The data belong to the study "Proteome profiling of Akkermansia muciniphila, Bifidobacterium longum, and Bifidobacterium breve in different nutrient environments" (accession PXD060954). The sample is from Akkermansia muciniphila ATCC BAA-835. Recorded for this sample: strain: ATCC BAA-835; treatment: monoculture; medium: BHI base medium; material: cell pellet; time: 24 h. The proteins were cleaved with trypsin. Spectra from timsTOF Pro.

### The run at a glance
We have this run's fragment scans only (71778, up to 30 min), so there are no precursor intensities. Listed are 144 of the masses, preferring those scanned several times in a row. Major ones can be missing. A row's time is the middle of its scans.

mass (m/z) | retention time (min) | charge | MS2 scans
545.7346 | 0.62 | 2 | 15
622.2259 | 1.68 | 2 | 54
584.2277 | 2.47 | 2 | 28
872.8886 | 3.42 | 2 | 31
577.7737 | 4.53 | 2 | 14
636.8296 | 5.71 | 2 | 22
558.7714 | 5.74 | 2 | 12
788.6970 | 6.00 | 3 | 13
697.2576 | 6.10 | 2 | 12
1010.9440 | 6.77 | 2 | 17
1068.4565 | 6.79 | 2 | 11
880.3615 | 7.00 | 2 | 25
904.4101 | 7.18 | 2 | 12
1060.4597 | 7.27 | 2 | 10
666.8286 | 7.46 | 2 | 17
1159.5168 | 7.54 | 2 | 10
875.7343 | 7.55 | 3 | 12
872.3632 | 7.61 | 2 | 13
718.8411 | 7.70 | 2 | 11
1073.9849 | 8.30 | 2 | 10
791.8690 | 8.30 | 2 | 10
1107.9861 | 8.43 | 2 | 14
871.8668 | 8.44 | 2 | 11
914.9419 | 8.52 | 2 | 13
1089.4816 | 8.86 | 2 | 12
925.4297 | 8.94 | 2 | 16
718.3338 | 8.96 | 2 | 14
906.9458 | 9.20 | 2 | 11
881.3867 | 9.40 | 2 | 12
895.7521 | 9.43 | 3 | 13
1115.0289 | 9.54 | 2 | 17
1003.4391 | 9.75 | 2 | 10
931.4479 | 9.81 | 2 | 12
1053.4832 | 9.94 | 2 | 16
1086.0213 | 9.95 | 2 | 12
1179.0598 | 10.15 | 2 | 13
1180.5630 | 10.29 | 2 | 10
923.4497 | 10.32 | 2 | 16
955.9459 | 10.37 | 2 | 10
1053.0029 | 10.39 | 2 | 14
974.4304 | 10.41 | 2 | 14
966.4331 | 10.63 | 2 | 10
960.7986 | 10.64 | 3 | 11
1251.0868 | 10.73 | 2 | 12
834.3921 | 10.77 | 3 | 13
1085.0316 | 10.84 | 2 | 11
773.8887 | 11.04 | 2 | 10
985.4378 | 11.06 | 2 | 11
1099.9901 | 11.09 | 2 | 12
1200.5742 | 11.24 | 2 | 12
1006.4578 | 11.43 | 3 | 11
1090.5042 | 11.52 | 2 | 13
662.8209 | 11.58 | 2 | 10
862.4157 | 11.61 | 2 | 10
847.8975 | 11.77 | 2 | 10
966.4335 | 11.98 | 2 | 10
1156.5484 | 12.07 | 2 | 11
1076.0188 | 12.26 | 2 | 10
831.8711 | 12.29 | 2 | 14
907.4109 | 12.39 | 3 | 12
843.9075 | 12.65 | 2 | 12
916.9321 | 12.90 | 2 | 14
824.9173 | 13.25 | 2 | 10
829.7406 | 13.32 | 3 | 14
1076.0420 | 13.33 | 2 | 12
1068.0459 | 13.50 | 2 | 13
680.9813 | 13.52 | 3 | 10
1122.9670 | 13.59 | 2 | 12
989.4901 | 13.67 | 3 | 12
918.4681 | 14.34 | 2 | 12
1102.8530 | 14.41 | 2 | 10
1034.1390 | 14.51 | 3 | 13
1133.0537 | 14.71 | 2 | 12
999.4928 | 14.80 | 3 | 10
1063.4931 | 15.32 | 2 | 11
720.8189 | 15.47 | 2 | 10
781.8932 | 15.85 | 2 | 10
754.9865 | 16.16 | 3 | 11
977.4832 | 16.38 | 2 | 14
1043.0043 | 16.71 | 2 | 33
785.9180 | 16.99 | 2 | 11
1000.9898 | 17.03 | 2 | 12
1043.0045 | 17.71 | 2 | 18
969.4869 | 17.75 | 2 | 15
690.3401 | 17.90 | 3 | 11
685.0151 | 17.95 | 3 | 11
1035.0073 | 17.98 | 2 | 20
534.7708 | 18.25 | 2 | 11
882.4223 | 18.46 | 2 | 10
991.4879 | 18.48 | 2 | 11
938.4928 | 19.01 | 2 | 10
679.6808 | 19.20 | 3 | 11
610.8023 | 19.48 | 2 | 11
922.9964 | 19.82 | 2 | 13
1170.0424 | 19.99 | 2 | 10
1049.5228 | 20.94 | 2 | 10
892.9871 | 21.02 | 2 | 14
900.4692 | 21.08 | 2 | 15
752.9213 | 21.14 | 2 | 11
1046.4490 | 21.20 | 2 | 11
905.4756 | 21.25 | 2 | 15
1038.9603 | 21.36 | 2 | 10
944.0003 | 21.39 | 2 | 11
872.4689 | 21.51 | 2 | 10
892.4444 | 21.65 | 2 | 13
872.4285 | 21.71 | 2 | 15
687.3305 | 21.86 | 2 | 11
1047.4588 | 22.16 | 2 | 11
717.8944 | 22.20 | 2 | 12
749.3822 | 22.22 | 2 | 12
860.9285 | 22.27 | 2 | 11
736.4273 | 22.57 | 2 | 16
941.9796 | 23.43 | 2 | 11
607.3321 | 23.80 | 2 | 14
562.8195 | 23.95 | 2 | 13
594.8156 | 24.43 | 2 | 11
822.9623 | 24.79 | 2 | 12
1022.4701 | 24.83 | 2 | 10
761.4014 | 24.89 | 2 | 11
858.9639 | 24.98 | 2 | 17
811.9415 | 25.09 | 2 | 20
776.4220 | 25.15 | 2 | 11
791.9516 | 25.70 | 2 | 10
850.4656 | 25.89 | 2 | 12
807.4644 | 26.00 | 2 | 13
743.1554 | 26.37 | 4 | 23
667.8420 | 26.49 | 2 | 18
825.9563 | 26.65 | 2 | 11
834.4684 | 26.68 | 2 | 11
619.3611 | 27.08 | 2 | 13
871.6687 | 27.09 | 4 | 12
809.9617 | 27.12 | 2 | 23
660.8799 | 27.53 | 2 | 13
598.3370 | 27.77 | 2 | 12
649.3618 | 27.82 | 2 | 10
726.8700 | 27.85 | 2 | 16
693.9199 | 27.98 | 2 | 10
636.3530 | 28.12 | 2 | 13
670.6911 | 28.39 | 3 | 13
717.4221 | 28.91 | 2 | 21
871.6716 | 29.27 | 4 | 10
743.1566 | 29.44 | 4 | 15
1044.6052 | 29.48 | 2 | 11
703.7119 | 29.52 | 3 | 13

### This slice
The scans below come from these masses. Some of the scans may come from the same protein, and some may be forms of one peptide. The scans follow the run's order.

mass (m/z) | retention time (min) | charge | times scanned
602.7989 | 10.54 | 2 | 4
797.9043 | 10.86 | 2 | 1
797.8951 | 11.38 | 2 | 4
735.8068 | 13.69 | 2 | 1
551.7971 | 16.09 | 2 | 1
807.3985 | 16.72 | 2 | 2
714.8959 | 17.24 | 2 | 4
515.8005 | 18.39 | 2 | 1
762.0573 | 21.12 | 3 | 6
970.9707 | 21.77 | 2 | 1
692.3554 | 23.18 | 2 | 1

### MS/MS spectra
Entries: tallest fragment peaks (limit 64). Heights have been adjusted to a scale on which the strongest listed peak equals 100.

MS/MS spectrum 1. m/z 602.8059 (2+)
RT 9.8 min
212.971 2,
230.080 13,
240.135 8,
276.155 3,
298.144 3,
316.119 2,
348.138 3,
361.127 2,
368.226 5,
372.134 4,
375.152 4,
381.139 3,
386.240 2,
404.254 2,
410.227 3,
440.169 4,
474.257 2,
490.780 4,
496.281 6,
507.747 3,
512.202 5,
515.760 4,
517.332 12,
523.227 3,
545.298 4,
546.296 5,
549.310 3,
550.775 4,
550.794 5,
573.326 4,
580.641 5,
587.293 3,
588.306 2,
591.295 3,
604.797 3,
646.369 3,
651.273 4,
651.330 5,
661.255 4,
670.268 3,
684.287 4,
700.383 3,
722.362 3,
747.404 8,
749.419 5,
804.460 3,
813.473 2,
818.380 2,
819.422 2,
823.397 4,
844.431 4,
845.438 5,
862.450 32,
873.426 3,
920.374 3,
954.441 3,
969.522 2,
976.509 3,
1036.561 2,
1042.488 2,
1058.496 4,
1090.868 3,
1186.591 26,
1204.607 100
Assigned peaks: 1204.607 [parent], 862.450 [y7], 230.080 [b2], 517.332 [y4], 845.438 [y7-NH3], 844.431 [y7-H2O], 545.298 [y9 2+], 1058.496 [b9], 276.155 [y2], 670.268 [b6-H2O], 646.369 [y5], 404.254 [y3], 386.240 [y3-H2O]
Candidates, best first: {"DNIDTELKEK": "firm"}
Source protein: Uncharacterized protein (Amuc_1530, B2ULG4)

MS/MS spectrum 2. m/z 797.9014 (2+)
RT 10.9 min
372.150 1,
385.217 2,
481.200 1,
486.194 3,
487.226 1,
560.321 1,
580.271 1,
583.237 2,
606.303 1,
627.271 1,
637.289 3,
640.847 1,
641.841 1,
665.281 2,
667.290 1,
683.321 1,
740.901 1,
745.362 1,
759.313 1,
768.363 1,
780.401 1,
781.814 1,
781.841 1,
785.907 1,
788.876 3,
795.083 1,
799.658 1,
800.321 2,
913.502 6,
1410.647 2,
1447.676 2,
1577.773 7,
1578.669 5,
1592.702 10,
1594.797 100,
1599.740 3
Assigned peaks: 1594.797 [parent], 913.502 [y8], 486.194 [b5], 665.281 [b7-NH3], 583.237 [b6], 372.150 [b4], 640.847 [y12 2+], 606.303 [y5]
Candidates, best first: {"DAQGNPVPPLSDKEK": "good"}
Source protein: Uncharacterized protein (Amuc_1530, B2ULG4)

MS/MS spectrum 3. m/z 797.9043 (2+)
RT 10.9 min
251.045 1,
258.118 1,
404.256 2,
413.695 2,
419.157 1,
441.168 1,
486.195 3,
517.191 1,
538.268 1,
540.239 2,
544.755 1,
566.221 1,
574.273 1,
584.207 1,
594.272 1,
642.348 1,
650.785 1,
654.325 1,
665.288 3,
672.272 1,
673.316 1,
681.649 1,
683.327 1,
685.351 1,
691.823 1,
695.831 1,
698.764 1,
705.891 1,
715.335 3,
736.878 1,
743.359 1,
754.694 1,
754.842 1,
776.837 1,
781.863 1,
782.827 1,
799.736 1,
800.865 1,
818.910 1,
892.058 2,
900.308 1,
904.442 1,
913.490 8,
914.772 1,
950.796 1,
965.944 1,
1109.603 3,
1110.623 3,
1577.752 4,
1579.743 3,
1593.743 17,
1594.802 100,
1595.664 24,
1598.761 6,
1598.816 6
Assigned peaks: 1594.802 [parent], 913.490 [y8], 1109.603 [y10], 486.195 [b5], 665.288 [b7-NH3], 404.256 [y3], 566.221 [b6-NH3]
Candidates, best first: {"DAQGNPVPPLSDKEK": "tentative"}
Source protein: Uncharacterized protein (Amuc_1530, B2ULG4), if the peptide is right

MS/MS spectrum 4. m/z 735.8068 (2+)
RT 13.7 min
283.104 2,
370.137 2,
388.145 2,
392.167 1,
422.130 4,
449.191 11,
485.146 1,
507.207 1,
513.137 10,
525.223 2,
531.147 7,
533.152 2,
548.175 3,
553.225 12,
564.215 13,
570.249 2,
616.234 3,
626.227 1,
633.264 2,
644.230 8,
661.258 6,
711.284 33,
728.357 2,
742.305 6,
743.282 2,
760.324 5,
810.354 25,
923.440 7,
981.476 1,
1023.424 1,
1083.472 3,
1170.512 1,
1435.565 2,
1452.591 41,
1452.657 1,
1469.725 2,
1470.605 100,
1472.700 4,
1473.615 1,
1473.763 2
Assigned peaks: 1470.605 [parent], 711.284 [y6], 810.354 [y7], 564.215 [y5], 449.191 [y4], 644.230 [b6-NH3], 923.440 [y8], 531.147 [b5-NH3], 742.305 [b7-H2O], 661.258 [b6], 760.324 [b7], 1083.472 [y9], 548.175 [b5], 370.137 [b4-H2O], 633.264 [a6], 283.104 [b3-H2O], 388.145 [b4], 392.167 [y3], 1170.512 [y10]
Candidates, best first: {"QGDSC[Carbamidomethyl]IVFDGC[Carbamidomethyl]GR": "firm"}
Source protein: Ribosomal RNA small subunit methyltransferase E (Amuc_1461, B2UL10)

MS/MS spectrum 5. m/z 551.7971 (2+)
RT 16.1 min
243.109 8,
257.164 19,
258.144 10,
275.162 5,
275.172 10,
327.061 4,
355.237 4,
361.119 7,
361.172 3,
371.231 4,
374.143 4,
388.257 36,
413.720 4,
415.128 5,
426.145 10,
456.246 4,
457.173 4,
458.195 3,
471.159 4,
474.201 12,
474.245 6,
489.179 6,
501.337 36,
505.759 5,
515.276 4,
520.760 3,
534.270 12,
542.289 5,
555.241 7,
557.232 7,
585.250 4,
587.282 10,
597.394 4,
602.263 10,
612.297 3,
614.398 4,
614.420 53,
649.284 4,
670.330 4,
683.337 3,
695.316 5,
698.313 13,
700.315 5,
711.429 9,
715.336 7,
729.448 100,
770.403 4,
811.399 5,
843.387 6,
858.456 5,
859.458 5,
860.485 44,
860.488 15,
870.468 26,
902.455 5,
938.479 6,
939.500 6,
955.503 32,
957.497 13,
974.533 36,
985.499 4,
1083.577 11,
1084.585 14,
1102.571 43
Assigned peaks: 729.448 [y6], 614.420 [y5], 388.257 [y3], 974.533 [y8], 501.337 [y4], 860.488 [y7], 698.313 [b7-NH3], 957.497 [y8-NH3], 474.201 [int(NMDL)], 602.263 [b6], 258.144 [y2-NH3], 275.172 [y2], 711.429 [y6-H2O], 243.109 [b3], 715.336 [b7], 361.119 [int(NMD)], 489.179 [b5], 938.479 [b9-H2O], 811.399 [b8-NH3], 597.394 [y5-NH3], 371.231 [y3-NH3], 471.159 [b5-H2O], 374.143 [b4]
Candidates, best first: {"GANMDLIIQK": "firm"}
Source protein: Ribosomal RNA small subunit methyltransferase E (Amuc_1461, B2UL10)

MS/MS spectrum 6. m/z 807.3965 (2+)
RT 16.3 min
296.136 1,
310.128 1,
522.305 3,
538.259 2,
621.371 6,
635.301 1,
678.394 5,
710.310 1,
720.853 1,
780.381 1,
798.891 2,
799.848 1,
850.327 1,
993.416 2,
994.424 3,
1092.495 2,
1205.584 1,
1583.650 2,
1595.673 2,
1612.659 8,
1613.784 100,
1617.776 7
Assigned peaks: 1613.784 [parent], 621.371 [b6], 678.394 [b7], 994.424 [y9 13C], 522.305 [b5], 993.416 [y9], 1092.495 [y10], 538.259 [y4], 798.891 [parent-NH3 2+], 710.310 [y6], 1205.584 [y11], 296.136 [b3]
Candidates, best first: {"HASLLVGPEGDFTDR": "firm"}
Source protein: Ribosomal RNA small subunit methyltransferase E (Amuc_1461, B2UL10)

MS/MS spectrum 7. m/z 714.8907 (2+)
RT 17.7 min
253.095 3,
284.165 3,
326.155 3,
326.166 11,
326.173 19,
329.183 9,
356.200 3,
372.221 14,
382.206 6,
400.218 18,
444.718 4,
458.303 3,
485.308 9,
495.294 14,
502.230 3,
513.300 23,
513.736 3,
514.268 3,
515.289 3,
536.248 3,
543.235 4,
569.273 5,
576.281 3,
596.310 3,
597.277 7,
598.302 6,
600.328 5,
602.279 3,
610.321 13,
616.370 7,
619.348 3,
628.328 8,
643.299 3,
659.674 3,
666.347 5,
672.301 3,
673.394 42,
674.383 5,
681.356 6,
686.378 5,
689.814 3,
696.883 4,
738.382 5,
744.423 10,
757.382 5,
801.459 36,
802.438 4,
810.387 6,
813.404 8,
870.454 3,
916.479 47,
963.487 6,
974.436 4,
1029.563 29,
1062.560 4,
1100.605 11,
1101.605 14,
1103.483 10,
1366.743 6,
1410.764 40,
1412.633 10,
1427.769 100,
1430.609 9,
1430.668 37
Assigned peaks: 916.479 [y10], 673.394 [y7], 801.459 [y9], 1029.563 [y11], 513.300 [b6], 400.218 [b5], 372.221 [a5], 495.294 [b6-H2O], 1101.605 [y12 13C], 610.321 [b7-H2O], 1100.605 [y12], 744.423 [y8], 485.308 [a6], 329.183 [b4], 628.328 [b7], 813.404 [b10], 616.370 [y6], 382.206 [b5-H2O], 600.328 [a7], 686.378 [y15 2+], 738.382 [b9-H2O], 515.289 [y11 2+], 458.303 [y4]
Candidates, best first: {"GTGLALDGAGGTGIIR": "firm"}
Source protein: beta-N-acetylhexosaminidase (CXT95_03455, A0AAX0WQ17)

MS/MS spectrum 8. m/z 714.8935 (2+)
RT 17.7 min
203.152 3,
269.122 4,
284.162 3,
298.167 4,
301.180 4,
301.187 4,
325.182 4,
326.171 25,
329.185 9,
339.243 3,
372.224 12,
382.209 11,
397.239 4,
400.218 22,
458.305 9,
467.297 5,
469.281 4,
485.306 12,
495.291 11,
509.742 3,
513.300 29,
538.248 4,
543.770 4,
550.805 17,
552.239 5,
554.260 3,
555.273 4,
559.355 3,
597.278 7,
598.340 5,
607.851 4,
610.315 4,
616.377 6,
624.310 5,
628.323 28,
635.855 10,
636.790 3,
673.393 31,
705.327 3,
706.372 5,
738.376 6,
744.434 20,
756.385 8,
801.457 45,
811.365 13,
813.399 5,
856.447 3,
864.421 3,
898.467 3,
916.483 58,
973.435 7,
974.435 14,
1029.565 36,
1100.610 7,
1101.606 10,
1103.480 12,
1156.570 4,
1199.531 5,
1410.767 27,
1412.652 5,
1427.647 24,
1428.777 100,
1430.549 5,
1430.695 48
Same precursor as scan 7 and at about the same time. The peaks in common include scan 7's y4, y6, y7, y8, y9, y10, y11 and y12.
Assigned peaks: 1428.777 [parent], 916.483 [y10], 801.457 [y9], 1029.565 [y11], 673.393 [y7], 513.300 [b6], 628.323 [b7], 400.218 [b5], 744.434 [y8], 550.805 [y12 2+], 372.224 [a5], 485.306 [a6], 382.209 [b5-H2O], 495.291 [b6-H2O], 635.855 [y14 2+], 458.305 [y4], 329.185 [b4], 756.385 [b9], 1100.610 [y12], 616.377 [y6], 738.376 [b9-H2O], 706.372 [parent-NH3 2+], 813.399 [b10], 598.340 [y13-H2O 2+], 301.187 [a4], 610.315 [b7-H2O], 898.467 [y10-H2O], 559.355 [y5]
Candidates, best first: {"GTGLALDGAGGTGIIR": "firm"}
Source protein: beta-N-acetylhexosaminidase (CXT95_03455, A0AAX0WQ17)

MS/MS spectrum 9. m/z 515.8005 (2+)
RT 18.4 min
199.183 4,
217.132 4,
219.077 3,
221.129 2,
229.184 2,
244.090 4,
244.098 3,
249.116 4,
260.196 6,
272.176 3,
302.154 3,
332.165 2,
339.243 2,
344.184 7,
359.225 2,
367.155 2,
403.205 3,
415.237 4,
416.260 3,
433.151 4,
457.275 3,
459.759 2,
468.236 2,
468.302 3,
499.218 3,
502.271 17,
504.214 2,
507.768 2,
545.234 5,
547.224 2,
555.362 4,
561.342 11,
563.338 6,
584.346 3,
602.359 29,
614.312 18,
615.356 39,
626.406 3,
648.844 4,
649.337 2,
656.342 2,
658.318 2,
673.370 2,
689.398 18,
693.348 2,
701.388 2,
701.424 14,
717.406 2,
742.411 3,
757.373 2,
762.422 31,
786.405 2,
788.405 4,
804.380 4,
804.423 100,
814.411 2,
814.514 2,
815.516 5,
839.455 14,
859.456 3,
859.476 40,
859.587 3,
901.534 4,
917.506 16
Assigned peaks: 804.423 [y7], 689.398 [y6], 917.506 [y8], 561.342 [y5], 260.196 [y2], 415.237 [int(MGLL)], 302.154 [int(MGL)], 786.405 [y7-H2O], 658.318 [b6]
Candidates, best first: {"LIDQMGLLK": "good"}
Source protein: beta-N-acetylhexosaminidase (CXT95_03455, A0AAX0WQ17)

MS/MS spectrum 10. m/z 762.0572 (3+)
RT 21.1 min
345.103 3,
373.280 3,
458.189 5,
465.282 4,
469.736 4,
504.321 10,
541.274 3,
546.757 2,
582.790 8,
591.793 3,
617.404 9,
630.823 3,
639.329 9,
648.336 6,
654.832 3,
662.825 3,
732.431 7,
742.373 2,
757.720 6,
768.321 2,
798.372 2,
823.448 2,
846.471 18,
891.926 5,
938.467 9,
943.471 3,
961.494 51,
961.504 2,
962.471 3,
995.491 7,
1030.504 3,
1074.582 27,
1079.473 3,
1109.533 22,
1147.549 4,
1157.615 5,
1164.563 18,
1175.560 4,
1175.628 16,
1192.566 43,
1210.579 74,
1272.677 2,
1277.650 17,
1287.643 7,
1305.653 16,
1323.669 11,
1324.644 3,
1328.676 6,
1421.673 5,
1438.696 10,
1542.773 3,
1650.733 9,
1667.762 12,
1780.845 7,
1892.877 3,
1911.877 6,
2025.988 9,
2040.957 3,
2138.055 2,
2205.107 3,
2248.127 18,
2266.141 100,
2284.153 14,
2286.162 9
Assigned peaks: 1192.566 [b11-NH3], 1074.582 [y9], 846.471 [y7], 1305.653 [b12-NH3], 1175.628 [y10], 504.321 [y4], 617.404 [y5], 732.431 [y6], 1328.676 [y12-H2O], 1157.615 [y10-H2O], 458.189 [int(LDND)], 465.282 [b4], 1892.877 [b17-H2O], 373.280 [y3], 345.103 [int(DND)], 823.448 [b7], 961.504 [y8]
Candidates, best first: {"IITHPNFNGNTLDNDIMLIK with an M+1 precursor": "good"}
Source protein: Trypsin (P00761, Sus scrofa), a common contaminant

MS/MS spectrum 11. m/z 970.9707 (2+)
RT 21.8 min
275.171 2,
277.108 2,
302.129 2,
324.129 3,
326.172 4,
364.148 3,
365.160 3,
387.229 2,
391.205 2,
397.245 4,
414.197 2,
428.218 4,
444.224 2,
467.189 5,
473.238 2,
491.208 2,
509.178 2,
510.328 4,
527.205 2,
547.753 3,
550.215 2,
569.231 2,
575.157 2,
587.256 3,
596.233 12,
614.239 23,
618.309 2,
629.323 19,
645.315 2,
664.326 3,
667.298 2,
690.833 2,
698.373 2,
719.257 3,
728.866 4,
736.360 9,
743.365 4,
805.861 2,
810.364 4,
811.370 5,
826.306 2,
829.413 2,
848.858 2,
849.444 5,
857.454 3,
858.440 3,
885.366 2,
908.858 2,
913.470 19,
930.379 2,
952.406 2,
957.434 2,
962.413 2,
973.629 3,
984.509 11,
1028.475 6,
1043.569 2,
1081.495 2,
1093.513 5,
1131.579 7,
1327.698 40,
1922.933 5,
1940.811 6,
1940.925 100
Assigned peaks: 1940.925 [parent], 1327.698 [y12], 614.239 [b5], 629.323 [y5], 913.470 [y8], 596.233 [b5-H2O], 984.509 [y9], 1131.579 [y10], 1028.475 [b9], 467.189 [b4-H2O], 743.365 [y6], 326.172 [int(EPV)], 810.364 [b7], 728.866 [y13 2+], 364.148 [int(SFE)], 275.171 [y2], 957.434 [b8], 473.238 [int(FEPV)]
Candidates, best first: {"SYSFEPVFAGLNPEQQK": "firm"}
Source protein: beta-N-acetylhexosaminidase (CXT95_03455, A0AAX0WQ17)

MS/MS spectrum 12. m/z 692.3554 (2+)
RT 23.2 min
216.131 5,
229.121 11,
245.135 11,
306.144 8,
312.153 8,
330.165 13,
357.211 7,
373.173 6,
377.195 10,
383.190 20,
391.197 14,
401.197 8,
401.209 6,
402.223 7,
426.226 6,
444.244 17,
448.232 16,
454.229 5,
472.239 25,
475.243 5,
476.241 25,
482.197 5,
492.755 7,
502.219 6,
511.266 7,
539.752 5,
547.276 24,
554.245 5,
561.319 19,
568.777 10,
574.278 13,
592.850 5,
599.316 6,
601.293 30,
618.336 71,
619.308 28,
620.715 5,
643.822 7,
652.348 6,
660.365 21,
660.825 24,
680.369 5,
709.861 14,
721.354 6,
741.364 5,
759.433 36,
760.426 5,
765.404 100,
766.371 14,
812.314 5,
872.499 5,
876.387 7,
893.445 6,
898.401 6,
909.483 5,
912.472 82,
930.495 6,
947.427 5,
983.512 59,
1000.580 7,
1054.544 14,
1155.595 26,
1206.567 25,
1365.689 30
Assigned peaks: 765.404 [y7], 912.472 [y8], 618.336 [y6], 983.512 [y9], 601.293 [b6-H2O], 619.308 [b6], 1155.595 [y11], 472.239 [b5], 383.190 [b4-H2O], 561.319 [y5], 444.244 [a5], 448.232 [y4], 391.197 [int(TAAF)], 1054.544 [y10], 766.371 [b7], 330.165 [b3], 229.121 [b2], 377.195 [y3], 312.153 [b3-H2O], 373.173 [int(ETAA)], 454.229 [b5-H2O]
Candidates, best first: {"VETAAFFGLAAMR": "firm"}
Source protein: Ribosomal RNA small subunit methyltransferase E (Amuc_1461, B2UL10)

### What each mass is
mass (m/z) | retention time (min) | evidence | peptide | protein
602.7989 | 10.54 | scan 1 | DNIDTELKEK | Uncharacterized protein (B2ULG4)
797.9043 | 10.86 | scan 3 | DAQGNPVPPLSDKEK (uncertain) | Uncharacterized protein (B2ULG4), if the peptide is right
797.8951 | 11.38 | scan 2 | DAQGNPVPPLSDKEK | Uncharacterized protein (B2ULG4)
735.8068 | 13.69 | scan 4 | QGDSC[Carbamidomethyl]IVFDGC[Carbamidomethyl]GR | Ribosomal RNA small subunit methyltransferase E (B2UL10)
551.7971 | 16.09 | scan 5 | GANMDLIIQK | Ribosomal RNA small subunit methyltransferase E (B2UL10)
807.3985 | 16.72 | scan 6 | HASLLVGPEGDFTDR | Ribosomal RNA small subunit methyltransferase E (B2UL10)
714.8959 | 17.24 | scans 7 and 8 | GTGLALDGAGGTGIIR | beta-N-acetylhexosaminidase (A0AAX0WQ17)
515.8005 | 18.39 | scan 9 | LIDQMGLLK | beta-N-acetylhexosaminidase (A0AAX0WQ17)
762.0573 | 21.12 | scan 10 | IITHPNFNGNTLDNDIMLIK with an M+1 precursor | Trypsin (P00761) of Sus scrofa, a contaminant
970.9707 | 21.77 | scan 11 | SYSFEPVFAGLNPEQQK | beta-N-acetylhexosaminidase (A0AAX0WQ17)
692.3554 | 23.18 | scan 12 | VETAAFFGLAAMR | Ribosomal RNA small subunit methyltransferase E (B2UL10)

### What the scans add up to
- Scans 1 and 2: 2 peptides of Uncharacterized protein (Amuc_1530, B2ULG4). These scans cover residues 76-85 and 178-192 of its 305 residues. Scan 3 may belong here too.
- Scans 4, 5, 6 and 12: 4 peptides of Ribosomal RNA small subunit methyltransferase E (Amuc_1461, B2UL10). These scans cover residues 34-46, 87-96, 193-207 and 229-241 of its 245 residues.
- Scans 7, 8, 9 and 11: 3 peptides of beta-N-acetylhexosaminidase (CXT95_03455, A0AAX0WQ17). These scans cover residues 77-92, 190-198 and 462-478 of its 547 residues.